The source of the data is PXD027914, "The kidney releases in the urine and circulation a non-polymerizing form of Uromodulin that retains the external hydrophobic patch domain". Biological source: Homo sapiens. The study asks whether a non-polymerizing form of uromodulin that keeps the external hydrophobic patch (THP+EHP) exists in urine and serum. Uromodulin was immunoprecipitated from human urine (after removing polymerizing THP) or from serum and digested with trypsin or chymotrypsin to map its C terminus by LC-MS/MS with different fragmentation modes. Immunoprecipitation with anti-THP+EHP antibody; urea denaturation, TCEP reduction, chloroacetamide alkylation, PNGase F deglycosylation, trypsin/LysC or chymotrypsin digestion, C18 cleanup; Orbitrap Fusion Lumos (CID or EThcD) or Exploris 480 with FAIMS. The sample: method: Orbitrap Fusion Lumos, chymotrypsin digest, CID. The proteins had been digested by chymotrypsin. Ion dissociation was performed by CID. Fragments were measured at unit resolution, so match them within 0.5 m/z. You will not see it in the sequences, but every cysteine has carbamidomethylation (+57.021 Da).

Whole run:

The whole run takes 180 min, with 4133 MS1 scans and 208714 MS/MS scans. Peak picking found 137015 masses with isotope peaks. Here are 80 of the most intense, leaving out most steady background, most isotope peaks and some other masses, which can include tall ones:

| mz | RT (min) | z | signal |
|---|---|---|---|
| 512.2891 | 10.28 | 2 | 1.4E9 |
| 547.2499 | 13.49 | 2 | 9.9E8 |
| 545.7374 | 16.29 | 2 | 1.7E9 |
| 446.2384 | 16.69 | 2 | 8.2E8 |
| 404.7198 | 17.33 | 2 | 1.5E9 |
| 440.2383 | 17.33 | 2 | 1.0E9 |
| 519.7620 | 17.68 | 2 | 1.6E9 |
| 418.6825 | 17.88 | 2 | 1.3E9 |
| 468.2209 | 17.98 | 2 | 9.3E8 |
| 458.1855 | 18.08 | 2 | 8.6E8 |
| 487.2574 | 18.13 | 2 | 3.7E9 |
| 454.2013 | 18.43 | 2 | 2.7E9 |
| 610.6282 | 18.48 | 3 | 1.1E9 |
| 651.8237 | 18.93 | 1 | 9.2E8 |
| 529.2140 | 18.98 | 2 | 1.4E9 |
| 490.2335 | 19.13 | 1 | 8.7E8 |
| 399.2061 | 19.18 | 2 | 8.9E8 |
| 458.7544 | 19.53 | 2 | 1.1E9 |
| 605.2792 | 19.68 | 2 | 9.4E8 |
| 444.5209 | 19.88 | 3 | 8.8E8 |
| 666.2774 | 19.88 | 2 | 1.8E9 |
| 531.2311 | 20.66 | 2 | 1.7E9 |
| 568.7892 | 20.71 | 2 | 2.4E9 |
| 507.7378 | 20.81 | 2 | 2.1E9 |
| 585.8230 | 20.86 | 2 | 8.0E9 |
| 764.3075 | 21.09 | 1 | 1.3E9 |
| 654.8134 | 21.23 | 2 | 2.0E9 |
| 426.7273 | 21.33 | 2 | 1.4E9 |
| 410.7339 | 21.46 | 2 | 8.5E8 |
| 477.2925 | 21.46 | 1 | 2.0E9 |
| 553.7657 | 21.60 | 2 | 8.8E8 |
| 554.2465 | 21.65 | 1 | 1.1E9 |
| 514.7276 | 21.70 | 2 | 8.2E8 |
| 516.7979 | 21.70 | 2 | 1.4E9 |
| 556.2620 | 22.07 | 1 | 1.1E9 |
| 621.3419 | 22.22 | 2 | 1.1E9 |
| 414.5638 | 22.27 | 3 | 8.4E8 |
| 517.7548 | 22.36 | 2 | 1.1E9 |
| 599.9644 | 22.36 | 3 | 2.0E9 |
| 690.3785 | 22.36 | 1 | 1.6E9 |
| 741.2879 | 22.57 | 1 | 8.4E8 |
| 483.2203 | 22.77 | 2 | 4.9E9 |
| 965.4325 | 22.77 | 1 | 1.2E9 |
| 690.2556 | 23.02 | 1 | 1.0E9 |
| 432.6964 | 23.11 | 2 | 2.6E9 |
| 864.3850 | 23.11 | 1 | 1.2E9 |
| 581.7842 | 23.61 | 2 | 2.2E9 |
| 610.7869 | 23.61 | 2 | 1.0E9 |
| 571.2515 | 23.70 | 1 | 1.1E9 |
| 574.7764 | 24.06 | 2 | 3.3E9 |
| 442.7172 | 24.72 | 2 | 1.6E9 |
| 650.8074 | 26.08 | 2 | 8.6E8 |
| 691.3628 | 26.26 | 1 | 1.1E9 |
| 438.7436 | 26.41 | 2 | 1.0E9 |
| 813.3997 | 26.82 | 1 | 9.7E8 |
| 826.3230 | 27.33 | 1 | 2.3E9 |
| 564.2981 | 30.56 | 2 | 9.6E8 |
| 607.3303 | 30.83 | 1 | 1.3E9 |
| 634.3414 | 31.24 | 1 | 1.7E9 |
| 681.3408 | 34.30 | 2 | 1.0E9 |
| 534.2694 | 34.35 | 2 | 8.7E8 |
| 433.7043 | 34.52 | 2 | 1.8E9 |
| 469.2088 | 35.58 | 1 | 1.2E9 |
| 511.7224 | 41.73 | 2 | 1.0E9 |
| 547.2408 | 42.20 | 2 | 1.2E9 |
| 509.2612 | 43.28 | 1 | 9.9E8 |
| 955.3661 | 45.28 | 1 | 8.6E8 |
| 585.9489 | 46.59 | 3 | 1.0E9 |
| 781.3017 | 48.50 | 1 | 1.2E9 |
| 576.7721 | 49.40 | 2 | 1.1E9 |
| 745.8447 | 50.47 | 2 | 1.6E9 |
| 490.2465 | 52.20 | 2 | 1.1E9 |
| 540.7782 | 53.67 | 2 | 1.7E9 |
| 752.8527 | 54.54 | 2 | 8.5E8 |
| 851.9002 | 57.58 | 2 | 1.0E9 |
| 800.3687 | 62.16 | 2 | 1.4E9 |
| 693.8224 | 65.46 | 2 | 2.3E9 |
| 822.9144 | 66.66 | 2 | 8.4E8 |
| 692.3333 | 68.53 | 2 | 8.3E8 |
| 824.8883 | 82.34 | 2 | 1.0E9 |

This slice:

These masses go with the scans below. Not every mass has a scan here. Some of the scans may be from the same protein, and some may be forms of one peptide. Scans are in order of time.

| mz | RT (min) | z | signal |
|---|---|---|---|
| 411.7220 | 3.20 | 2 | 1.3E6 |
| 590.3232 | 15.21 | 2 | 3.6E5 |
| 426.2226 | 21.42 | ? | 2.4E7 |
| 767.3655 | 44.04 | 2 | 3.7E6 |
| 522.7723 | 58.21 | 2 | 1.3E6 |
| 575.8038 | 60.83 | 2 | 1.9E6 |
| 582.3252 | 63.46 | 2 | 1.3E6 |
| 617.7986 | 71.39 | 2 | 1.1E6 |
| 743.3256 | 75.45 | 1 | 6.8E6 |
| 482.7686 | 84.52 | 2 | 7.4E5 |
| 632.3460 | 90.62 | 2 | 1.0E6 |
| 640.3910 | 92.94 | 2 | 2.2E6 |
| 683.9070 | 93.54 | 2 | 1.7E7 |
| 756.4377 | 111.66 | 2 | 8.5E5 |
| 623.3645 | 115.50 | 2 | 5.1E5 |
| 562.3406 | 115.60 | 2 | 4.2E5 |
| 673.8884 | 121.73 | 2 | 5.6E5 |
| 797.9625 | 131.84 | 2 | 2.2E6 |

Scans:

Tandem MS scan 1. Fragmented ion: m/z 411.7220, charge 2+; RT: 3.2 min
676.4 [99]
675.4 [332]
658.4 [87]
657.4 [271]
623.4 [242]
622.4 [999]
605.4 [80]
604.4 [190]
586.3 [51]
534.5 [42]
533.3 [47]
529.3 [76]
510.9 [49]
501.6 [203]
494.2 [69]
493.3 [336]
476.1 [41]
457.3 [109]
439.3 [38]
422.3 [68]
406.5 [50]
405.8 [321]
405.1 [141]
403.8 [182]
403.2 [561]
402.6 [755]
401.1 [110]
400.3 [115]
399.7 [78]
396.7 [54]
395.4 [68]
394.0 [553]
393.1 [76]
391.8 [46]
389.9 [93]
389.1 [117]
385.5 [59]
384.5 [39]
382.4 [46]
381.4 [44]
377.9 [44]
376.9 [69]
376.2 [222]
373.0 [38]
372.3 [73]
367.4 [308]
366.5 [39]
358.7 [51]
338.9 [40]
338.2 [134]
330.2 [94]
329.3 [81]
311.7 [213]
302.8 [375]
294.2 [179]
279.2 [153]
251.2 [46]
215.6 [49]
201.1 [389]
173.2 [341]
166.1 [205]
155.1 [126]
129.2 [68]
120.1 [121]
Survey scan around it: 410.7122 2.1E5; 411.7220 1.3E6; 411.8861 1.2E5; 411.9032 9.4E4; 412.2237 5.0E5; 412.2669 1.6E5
Peptide matches:
* AEEAKKF [99%]
Assignments:
y5 622.4
precursor-H2O 2+ 402.6
b2 201.1
a2 173.2
y4 493.3
b6 657.4
y5 isotope 623.4
y6 2+ 376.2
y5 2+ 311.7
y1 166.1
y5-H2O 604.4
y2 294.2
imm F 120.1
b3 330.2
b6 isotope 658.4
b6 2+ 329.3
b5 529.3
y4 isotope 494.2
y3 422.3

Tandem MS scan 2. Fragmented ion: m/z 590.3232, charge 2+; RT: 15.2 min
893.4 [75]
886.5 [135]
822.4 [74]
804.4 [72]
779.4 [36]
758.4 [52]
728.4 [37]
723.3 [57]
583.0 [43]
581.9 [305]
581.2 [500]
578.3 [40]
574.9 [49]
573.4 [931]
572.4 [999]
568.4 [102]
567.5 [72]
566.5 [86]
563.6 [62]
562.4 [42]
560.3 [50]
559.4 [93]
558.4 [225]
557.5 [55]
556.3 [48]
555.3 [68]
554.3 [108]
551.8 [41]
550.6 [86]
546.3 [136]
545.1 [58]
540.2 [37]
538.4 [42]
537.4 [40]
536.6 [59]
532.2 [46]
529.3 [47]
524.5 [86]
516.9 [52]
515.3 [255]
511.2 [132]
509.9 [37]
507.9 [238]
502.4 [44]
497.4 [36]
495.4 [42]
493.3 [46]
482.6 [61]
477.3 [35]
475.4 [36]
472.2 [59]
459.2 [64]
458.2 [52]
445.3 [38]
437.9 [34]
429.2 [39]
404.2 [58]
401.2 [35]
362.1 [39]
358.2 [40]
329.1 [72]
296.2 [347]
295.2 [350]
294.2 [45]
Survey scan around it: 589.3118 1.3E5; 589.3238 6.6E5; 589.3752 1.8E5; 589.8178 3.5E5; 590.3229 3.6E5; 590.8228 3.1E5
Compared with scan 1, the neutral mass is about 357.20 Da heavier. Recurring here: that scan's y2 and y4. Moved by the same mass, divided by the ion's charge: scan 1's b2 to 558.4 (b6 here), b5 to 886.5 (b9 here), b6 2+ to 507.9 (b10 2+ here).
Peptide matches:
* SAKAAEEAKKF [99%]
Assignments:
precursor-H2O 2+ 581.2
b10 2+ 507.9
b6 558.4
b9 886.5
y9 2+ 511.2
b6 isotope 559.4
y8 893.4
y7 822.4
y7-H2O 804.4
b8 758.4
y4 493.3
y2 294.2
b4 358.2
b5 429.2
b6-H2O 540.2

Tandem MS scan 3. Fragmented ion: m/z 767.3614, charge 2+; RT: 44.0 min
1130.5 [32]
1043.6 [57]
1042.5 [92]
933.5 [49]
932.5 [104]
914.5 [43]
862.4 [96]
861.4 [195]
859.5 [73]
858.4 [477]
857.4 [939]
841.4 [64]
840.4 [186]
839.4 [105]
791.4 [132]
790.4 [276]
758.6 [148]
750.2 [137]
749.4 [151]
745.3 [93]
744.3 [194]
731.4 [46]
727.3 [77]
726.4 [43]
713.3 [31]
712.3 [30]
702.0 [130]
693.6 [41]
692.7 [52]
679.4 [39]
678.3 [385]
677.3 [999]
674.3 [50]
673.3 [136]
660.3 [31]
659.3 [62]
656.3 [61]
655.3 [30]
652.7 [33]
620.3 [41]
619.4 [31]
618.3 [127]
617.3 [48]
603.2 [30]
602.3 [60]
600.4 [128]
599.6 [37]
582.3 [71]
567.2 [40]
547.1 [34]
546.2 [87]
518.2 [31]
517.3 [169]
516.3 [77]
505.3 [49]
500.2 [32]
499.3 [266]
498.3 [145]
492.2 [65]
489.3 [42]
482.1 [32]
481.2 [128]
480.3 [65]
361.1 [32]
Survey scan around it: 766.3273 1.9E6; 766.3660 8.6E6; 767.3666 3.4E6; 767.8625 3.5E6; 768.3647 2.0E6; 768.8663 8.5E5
Peptide matches:
* QGGSNSAAAIGQSSGEL [90%]
Assignments:
y7 677.3
b10 857.4
b10 isotope 858.4
y7 isotope 678.3
y8 790.4
y9 861.4
b9 744.3
b10-NH3 840.4
precursor-H2O 2+ 758.6
b8 673.3
y8 isotope 791.4
b10-H2O 839.4
y10 932.5
y9 isotope 862.4
b9 isotope 745.3
b12 1042.5
b9-NH3 727.3
y5 492.2
b10-NH3 isotope 841.4
y7-H2O 659.3
b8-NH3 656.3
b12 isotope 1043.6
b8 isotope 674.3
y10 isotope 933.5
b9-H2O 726.4
y6 620.3
b8-H2O 655.3

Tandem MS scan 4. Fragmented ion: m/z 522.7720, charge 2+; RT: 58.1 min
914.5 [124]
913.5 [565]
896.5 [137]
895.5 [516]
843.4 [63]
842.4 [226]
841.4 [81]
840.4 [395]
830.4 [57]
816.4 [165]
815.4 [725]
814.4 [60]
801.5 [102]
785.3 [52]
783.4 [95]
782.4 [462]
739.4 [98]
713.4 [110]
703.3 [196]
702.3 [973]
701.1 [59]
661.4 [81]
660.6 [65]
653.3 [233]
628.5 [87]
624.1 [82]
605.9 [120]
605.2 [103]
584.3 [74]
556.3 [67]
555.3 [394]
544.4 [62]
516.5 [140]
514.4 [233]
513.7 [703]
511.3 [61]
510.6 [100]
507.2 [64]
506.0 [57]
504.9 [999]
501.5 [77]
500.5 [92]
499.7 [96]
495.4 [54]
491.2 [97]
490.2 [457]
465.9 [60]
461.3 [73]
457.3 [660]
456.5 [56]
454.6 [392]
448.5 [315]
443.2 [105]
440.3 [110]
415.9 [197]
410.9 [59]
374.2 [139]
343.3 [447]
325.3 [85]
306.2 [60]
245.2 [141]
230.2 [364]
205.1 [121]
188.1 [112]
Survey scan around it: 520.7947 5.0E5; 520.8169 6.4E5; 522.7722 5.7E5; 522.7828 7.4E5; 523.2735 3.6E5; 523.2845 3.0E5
Peptide matches:
* TKIPDPSTW [99%]
Assignments:
y6 702.3
y7 815.4
precursor-H2O 2+ 513.7
y4 490.2
b3 343.3
b8 840.4
b5 555.3
b2 230.2
y6 isotope 703.3
y7 isotope 816.4
y1 205.1
b4 440.3
y5 605.2
b7 739.4
y4 isotope 491.2
b3-H2O 325.3
b8 isotope 841.4
b5 isotope 556.3
y2 306.2

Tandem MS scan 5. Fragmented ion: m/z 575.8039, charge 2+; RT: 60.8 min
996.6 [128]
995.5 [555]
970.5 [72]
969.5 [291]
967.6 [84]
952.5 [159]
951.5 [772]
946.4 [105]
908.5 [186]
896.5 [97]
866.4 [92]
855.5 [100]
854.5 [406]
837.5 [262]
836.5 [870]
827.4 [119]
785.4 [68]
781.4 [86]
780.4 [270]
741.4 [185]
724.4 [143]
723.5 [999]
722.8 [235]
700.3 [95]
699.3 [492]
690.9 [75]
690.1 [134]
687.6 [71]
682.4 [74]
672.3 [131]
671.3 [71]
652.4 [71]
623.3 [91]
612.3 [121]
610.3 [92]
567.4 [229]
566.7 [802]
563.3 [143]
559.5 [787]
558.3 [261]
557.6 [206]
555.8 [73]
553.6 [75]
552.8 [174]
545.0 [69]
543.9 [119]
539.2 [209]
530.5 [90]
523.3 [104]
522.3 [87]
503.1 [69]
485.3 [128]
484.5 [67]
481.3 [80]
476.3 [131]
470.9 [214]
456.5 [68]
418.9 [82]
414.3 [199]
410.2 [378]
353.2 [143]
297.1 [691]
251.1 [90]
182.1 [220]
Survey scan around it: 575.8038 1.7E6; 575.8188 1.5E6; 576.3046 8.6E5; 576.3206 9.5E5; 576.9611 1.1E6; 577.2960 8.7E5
Peptide matches:
* EIQKELLDY [99%]
Assignments:
b6-H2O 723.5
b7-H2O 836.5
precursor-H2O 2+ 566.7
b8-H2O 951.5
y2 297.1
b7 854.5
y3 410.2
b8 969.5
y6 780.4
y1 182.1
y7 908.5
b6 741.4
b3-H2O 353.2
y4 523.3
b7 isotope 855.5
b5-H2O 610.3
y6 isotope 781.4
b4-H2O 481.3
b8 isotope 970.5
y5 652.4

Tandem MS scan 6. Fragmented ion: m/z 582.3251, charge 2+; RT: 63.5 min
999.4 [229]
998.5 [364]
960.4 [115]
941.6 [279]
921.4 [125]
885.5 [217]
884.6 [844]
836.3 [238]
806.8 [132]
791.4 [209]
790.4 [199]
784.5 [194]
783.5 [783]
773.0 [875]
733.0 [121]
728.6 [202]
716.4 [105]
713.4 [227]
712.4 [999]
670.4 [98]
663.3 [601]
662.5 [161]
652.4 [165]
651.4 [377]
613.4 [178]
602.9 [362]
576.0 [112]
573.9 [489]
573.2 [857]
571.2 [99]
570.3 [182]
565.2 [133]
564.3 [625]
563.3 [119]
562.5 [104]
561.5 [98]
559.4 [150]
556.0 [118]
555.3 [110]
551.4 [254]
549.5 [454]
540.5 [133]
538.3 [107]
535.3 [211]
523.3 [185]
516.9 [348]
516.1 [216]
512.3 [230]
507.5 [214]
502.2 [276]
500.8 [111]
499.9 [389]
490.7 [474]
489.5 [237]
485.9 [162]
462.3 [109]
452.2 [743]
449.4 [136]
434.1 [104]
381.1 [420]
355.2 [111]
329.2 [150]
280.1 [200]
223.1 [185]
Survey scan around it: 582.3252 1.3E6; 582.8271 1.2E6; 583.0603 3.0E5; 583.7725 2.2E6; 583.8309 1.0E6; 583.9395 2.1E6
Peptide matches:
* LREITVATGGF [99%]
Assignments:
b6 712.4
precursor-H2O 2+ 573.2
b8 884.6
b7 783.5
y5 452.2
y4 381.1
b10 2+ 499.9
b10 998.5
b9 941.6
y6 551.4
b4 512.3
b10 isotope 999.4
b6 isotope 713.4
b8 isotope 885.5
y3 280.1
b7 isotope 784.5
y2 223.1
b5 613.4
y7 652.4

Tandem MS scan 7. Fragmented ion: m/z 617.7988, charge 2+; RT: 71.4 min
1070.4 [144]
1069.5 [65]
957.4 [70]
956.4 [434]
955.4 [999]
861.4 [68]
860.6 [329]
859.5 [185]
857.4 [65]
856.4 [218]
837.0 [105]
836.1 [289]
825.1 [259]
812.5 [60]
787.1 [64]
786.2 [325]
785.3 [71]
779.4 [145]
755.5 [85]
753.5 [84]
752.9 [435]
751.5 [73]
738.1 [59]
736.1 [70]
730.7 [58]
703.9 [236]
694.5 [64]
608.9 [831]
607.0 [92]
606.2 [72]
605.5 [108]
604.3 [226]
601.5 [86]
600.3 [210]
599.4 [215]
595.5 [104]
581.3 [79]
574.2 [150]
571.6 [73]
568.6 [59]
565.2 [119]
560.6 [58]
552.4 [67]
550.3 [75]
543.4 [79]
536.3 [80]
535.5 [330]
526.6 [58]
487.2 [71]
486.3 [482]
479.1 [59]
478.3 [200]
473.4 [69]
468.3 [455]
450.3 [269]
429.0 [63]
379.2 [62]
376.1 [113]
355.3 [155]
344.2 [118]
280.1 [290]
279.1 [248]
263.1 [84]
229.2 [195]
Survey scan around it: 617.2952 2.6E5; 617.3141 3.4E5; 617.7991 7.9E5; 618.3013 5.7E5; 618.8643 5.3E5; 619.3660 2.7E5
Peptide matches:
* (ac)-M(ox)DAPRQVVNF [99%]
Assignments:
b8 955.4
precursor-H2O 2+ 608.9
b8 isotope 956.4
b9 2+ 535.5
y2 280.1
b7 856.4
y4 478.3
y7 859.5
b3 376.1
y2-NH3 263.1
y5 606.2
b9 1069.5
b7 isotope 857.4
y3 379.2

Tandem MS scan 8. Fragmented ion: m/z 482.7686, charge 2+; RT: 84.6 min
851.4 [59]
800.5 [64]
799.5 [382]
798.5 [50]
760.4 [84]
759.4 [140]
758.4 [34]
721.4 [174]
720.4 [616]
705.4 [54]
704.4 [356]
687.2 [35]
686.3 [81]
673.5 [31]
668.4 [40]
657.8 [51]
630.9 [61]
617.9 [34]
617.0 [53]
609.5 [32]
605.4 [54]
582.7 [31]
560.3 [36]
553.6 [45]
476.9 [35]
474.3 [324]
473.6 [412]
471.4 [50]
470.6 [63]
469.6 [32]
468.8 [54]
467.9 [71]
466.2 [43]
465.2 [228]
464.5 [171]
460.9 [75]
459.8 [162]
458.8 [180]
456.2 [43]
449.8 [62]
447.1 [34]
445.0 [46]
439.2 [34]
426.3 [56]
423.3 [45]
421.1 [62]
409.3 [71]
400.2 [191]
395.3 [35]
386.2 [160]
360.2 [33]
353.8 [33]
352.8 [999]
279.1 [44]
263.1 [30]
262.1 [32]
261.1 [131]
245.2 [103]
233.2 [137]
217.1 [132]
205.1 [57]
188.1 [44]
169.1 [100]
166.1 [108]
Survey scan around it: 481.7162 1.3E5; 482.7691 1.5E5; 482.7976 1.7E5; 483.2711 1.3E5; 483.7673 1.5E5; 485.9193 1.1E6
Peptide matches:
* LMDGRIIF [99%]
Assignments:
y6 720.4
precursor-H2O 2+ 473.6
b7 799.5
b7 2+ 400.2
y6 isotope 721.4
a2 217.1
y2-H2O 261.1
y1 166.1
b2 245.2
b6 686.3
b7 isotope 800.5
y7 851.4
y5 605.4
y2 279.1
b6-H2O 668.4
b6 isotope 687.2
b3 360.2

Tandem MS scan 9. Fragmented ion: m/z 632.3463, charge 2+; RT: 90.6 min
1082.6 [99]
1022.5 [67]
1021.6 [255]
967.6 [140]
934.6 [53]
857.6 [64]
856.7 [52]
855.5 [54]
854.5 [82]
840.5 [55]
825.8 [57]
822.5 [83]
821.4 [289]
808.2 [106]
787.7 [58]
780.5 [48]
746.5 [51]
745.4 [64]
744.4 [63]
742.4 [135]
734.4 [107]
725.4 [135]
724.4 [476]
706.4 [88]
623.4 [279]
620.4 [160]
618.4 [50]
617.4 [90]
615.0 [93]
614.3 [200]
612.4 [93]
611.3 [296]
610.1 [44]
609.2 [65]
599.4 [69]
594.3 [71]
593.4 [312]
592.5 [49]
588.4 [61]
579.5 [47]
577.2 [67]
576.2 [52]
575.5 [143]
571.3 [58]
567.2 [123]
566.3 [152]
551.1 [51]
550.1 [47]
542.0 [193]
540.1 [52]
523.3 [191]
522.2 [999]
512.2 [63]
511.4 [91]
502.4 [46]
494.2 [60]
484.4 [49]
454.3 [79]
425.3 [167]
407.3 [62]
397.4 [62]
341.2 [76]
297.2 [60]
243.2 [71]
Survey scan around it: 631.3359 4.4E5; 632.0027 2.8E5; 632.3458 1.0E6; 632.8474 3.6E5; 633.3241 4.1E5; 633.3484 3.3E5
Relative to scan 5, the neutral mass is about 113.08 Da heavier. The peaks in common include scan 5's y2, y4 and y6. Moved by the same mass: scan 5's b6 to 854.5 (b7 here), b7 to 967.6 (b8 here), b8 to 1082.6 (b9 here), y7 to 1021.6 (y8 here).
Peptide matches:
* LEIQKELLDY [99%]
Assignments:
b6-NH3 724.4
precursor-H2O 2+ 623.4
y8 1021.6
b9 2+ 542.0
y4 523.3
b8 967.6
b6-NH3 isotope 725.4
b9 1082.6
b5 612.4
y8 2+ 511.4
b7 854.5
b2 243.2
y8 isotope 1022.5
y2 297.2
b7 isotope 855.5
b4 484.4
y6 780.5

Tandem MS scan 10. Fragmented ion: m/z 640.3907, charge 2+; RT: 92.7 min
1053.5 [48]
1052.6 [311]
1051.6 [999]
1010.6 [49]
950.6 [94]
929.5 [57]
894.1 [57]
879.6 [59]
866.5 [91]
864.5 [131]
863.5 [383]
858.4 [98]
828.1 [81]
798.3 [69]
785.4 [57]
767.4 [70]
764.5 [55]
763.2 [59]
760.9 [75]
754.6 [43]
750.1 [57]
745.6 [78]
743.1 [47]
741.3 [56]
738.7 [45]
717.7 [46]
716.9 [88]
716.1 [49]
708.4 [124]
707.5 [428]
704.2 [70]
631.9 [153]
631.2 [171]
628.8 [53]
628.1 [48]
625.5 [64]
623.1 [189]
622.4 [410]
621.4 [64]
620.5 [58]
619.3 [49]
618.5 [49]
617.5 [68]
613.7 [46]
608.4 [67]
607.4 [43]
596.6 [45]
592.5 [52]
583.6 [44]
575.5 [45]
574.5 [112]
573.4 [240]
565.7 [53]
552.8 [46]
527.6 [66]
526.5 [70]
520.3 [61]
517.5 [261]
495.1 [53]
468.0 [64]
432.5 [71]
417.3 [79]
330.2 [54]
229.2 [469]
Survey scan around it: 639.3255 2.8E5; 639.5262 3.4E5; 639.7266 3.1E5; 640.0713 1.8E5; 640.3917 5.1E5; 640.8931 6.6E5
Peptide matches:
* RLPQLVGVSTPL [99%]
Assignments:
b10 1051.6
y2 229.2
b6 707.5
b8 863.5
b10 isotope 1052.6
y6 573.4
precursor-H2O 2+ 631.2
b8 isotope 864.5
b6 isotope 708.4
y6 isotope 574.5
b9 950.6
y4 417.3
y8-H2O 767.4
b5 608.4
y3 330.2
y10 1010.6

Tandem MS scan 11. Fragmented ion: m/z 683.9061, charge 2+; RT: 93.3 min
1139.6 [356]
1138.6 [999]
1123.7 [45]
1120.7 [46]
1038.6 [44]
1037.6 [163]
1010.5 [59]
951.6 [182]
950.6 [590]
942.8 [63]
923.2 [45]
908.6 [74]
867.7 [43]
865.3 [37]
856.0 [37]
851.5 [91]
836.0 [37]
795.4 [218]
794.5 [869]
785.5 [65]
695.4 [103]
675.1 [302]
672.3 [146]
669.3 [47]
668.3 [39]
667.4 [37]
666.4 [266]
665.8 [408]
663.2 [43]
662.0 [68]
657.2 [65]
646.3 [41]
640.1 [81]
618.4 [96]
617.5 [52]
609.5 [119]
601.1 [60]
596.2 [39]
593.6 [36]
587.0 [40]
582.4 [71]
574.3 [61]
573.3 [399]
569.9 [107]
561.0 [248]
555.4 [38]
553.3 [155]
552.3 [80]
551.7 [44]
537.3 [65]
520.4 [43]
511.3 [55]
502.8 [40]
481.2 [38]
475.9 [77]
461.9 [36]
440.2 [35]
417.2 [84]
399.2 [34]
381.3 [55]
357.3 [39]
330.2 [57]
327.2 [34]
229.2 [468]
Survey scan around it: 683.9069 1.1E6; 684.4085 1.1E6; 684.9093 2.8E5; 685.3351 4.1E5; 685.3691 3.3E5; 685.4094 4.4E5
Against scan 10, this peptide measures about 87.03 Da heavier. Recurring here: that scan's y2, y3, y4, y6 and y10. Moved by the same mass: scan 10's b5 to 695.4 (b6 here), b6 to 794.5 (b7 here), b8 to 950.6 (b9 here), b9 to 1037.6 (b10 here), b10 to 1138.6 (b11 here).
Peptide matches:
* SRLPQLVGVSTPL [99%]
Assignments:
b11 1138.6
b7 794.5
b9 950.6
y2 229.2
y6 573.3
b11 isotope 1139.6
precursor-H2O 2+ 675.1
b11-H2O 2+ 561.0
b7 isotope 795.4
b9 isotope 951.6
b10 1037.6
y7 672.3
b12-H2O 2+ 609.5
b11 2+ 569.9
b6 695.4
b12 2+ 618.4
b8 851.5
y4 417.2
b5 582.4
y8 785.5
y6 isotope 574.3
y10 1010.5
y3 330.2
b11-H2O 1120.7
y11 1123.7
b10 isotope 1038.6
b3 357.3
y4-H2O 399.2

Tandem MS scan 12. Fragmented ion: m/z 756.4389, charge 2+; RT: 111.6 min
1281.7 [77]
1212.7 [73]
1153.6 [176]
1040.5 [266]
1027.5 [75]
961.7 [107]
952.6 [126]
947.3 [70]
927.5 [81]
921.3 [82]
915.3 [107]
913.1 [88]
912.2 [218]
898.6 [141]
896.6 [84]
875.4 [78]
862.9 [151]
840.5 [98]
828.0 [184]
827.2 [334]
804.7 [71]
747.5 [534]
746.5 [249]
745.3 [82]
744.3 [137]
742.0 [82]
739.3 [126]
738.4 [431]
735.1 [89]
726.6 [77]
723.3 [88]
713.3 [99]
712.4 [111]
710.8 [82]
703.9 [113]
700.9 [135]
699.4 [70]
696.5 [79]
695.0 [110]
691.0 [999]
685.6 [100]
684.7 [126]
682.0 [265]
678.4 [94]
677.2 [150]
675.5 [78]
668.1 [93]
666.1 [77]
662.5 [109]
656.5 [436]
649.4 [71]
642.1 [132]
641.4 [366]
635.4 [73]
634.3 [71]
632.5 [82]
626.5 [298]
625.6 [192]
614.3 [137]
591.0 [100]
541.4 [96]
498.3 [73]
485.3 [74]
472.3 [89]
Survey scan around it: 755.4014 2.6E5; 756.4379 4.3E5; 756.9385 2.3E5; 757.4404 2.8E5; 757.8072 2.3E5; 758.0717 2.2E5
Peptide matches:
* TVVGKEPESILQVL [99%]
Assignments:
b13 2+ 691.0
precursor-H2O 2+ 747.5
y12 2+ 656.5
b12 2+ 641.4
b10 1040.5
b11 1153.6
y8 898.6
b6 614.3
b8 840.5
y4 472.3
b9 927.5
b12 1281.7
y9 1027.5
b5 485.3
y11 1212.7

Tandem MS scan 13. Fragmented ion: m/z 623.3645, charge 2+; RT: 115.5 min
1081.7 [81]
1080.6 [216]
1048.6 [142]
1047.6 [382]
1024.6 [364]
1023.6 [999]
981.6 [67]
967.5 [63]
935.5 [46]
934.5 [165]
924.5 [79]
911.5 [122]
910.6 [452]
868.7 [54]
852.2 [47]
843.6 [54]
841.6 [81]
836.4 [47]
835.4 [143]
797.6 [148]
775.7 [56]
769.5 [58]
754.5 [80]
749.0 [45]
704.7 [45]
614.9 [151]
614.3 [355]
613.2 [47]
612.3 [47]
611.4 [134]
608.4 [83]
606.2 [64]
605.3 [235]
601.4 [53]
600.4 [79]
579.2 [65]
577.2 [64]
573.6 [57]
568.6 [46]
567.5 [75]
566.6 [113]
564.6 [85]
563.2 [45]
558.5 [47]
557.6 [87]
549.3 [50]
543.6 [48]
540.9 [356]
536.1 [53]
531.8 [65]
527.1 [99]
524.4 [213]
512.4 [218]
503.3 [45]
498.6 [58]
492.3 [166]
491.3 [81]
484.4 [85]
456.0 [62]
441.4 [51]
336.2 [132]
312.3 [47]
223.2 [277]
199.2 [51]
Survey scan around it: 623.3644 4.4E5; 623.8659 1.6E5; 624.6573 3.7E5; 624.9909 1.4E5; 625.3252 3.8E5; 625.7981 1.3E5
Peptide matches:
* VVIVRDDLLGF [99%]
Assignments:
b9 1023.6
b8 910.6
y9 1047.6
b9 isotope 1024.6
b10 2+ 540.9
precursor-H2O 2+ 614.3
y2 223.2
b9 2+ 512.4
b10 1080.6
y9 2+ 524.4
y8 934.5
b7 797.6
y7 835.4
y9 isotope 1048.6
y3 336.2
b8 isotope 911.5
b10 isotope 1081.7
b5 567.5
a7 769.5
b2 199.2
b3 312.3
y7 isotope 836.4
y8 isotope 935.5

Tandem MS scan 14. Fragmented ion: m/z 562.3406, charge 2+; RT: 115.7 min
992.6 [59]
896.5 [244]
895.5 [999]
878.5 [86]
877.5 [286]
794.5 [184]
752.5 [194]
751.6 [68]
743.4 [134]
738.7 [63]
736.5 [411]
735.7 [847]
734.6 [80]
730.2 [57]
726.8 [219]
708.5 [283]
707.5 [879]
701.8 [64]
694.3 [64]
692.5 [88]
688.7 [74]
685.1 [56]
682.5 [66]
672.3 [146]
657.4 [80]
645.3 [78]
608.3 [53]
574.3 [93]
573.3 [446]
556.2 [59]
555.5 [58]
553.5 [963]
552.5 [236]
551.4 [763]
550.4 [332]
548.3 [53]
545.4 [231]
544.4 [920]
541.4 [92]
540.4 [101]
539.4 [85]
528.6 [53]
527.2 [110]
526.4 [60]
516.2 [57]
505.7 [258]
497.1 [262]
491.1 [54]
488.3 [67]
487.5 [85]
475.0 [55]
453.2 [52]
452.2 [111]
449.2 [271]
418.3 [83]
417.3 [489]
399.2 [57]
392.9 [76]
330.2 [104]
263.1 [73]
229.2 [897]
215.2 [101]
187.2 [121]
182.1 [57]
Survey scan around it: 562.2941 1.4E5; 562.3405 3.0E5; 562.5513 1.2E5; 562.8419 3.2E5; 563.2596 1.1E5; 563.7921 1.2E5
Against scan 10, this peptide measures about 156.10 Da lighter. Recurring here: that scan's y2, y3, y4 and y6. Moved by the same mass: that scan's b5 to 452.2 (b4 here), b6 to 551.4 (b5 here), b8 to 707.5 (b7 here), b9 to 794.5 (b8 here), b10 to 895.5 (b9 here).
Peptide matches:
* LPQLVGVSTPL [99%]
Assignments:
b9 895.5
precursor-H2O 2+ 553.5
y2 229.2
b7 707.5
b5 551.4
y4 417.3
y6 573.3
b9-H2O 877.5
b7 isotope 708.5
b5 isotope 552.5
b8 794.5
y7 672.3
b4 452.2
y3 330.2
y6 isotope 574.3
y4 isotope 418.3
y6-H2O 555.5
y5 516.2
y4-H2O 399.2
b6 608.3

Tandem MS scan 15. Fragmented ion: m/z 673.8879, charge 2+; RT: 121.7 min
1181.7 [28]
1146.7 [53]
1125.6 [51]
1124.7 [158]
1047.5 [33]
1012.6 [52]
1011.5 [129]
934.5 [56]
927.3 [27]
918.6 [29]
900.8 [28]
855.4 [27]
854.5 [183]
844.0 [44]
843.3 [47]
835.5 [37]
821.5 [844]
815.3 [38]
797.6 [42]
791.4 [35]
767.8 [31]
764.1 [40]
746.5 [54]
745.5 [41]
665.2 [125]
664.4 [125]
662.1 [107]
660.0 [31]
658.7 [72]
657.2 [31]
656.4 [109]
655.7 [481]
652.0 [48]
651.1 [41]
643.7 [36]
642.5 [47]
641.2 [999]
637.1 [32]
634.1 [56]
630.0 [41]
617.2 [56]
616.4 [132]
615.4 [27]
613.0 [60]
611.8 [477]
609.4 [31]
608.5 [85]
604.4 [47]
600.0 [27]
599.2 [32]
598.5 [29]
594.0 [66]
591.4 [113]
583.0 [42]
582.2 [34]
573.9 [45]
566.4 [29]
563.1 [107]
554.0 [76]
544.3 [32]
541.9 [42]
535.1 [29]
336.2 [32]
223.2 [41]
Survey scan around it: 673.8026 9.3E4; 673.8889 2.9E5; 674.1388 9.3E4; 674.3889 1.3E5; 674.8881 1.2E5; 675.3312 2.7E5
Against scan 13, this peptide measures about 101.05 Da heavier. Shared peaks include that scan's y2, y3, y7, y8 and y9. Shifted by that mass, divided by the ion's charge: scan 13's b8 to 1011.5 (b9 here), b9 to 1124.7 (b10 here), b9 2+ to 563.1 (b10 2+ here), b10 to 1181.7 (b11 here), b10 2+ to 591.4 (b11 2+ here).
Peptide matches:
* TVVIVRDDLLGF [90%]
Assignments:
b10 1124.7
b9 1011.5
b11 2+ 591.4
b10 2+ 563.1
y8 934.5
y10 1146.7
b9 isotope 1012.6
b10 isotope 1125.6
y2 223.2
y7 835.5
y9 1047.5
y3 336.2
b11 1181.7

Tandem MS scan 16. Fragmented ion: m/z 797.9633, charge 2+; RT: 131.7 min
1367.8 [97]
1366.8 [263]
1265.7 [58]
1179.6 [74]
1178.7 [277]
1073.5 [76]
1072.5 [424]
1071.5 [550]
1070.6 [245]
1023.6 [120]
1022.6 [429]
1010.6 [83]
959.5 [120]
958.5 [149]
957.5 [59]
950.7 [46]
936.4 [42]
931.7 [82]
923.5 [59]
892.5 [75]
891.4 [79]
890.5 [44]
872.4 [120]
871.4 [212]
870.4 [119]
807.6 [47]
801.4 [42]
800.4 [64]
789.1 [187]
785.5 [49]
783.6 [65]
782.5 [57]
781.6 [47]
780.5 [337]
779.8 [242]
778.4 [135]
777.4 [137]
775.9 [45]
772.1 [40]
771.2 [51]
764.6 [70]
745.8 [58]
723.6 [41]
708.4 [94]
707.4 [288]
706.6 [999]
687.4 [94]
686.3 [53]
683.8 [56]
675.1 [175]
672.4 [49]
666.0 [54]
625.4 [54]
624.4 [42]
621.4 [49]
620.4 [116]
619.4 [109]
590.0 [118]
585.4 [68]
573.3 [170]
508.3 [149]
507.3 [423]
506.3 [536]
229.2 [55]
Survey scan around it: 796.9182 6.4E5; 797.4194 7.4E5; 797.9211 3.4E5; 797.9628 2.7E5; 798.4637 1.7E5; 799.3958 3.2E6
Compared with scan 11, this peptide measures about 228.11 Da heavier. Recurring here: scan 11's y6, y7, y8 and y10. Shifted by that mass: scan 11's b3 to 585.4 (b5 here), b6 to 923.5 (b8 here), b7 to 1022.6 (b9 here), b9 to 1178.7 (b11 here), b10 to 1265.7 (b12 here).
Peptide matches:
* DLSRLPQLVGVSTPL [98%]
Assignments:
b9 1022.6
b11 1178.7
y13 or b13 1366.8
precursor-H2O 2+ 789.1
y13-H2O 2+ or b13-H2O 2+ 675.1
y6 573.3
b9 isotope 1023.6
b11 2+ 590.0
y10 1010.6
b11 isotope 1179.6
b5 585.4
b8 923.5
b12 1265.7
a7 782.5
y8 785.5
y7 672.4

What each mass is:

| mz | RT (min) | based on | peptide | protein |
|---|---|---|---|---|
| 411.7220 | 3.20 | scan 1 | AEEAKKF | PSAT1 (or a close relative) |
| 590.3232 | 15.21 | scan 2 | SAKAAEEAKKF | PSAT1 |
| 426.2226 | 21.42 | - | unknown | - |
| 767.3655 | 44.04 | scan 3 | QGGSNSAAAIGQSSGEL | B4GALT1 |
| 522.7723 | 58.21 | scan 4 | TKIPDPSTW | PSAT1 |
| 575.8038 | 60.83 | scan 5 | EIQKELLDY | PSAT1 |
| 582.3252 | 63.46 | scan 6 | LREITVATGGF | PLXDC2 |
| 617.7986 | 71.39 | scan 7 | (ac)-M(ox)DAPRQVVNF | PSAT1 |
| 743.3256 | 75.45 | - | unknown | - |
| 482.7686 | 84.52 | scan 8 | LMDGRIIF | PLXDC2 |
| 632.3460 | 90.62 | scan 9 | LEIQKELLDY | PSAT1 |
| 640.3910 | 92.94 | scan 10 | RLPQLVGVSTPL | B4GALT1 |
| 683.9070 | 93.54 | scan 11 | SRLPQLVGVSTPL | B4GALT1 |
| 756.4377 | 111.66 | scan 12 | TVVGKEPESILQVL | GOT1 |
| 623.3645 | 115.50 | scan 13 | VVIVRDDLLGF | PSAT1 |
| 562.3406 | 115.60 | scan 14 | LPQLVGVSTPL | B4GALT1 |
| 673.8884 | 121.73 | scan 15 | TVVIVRDDLLGF | PSAT1 |
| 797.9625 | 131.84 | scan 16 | DLSRLPQLVGVSTPL | B4GALT1 |

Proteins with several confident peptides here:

- Scans 1, 2, 4, 5, 7, 9, 13 and 15: 8 peptides of Phosphoserine aminotransferase (PSAT1, Q9Y617). These scans cover residues 1-10, 23-32, 108-118, 132-140 and 208-219 of its 370 residues. 1 of the peptides could also come from a close relative.
- Scans 3, 10, 11, 14 and 16: 5 peptides of Beta-1,4-galactosyltransferase 1 (B4GALT1, P15291). These scans cover residues 46-77 of its 398 residues.
- Scans 6 and 8: 2 peptides of Plexin domain-containing protein 2 (PLXDC2, Q6UX71). These scans cover residues 172-182 and 250-257 of its 529 residues.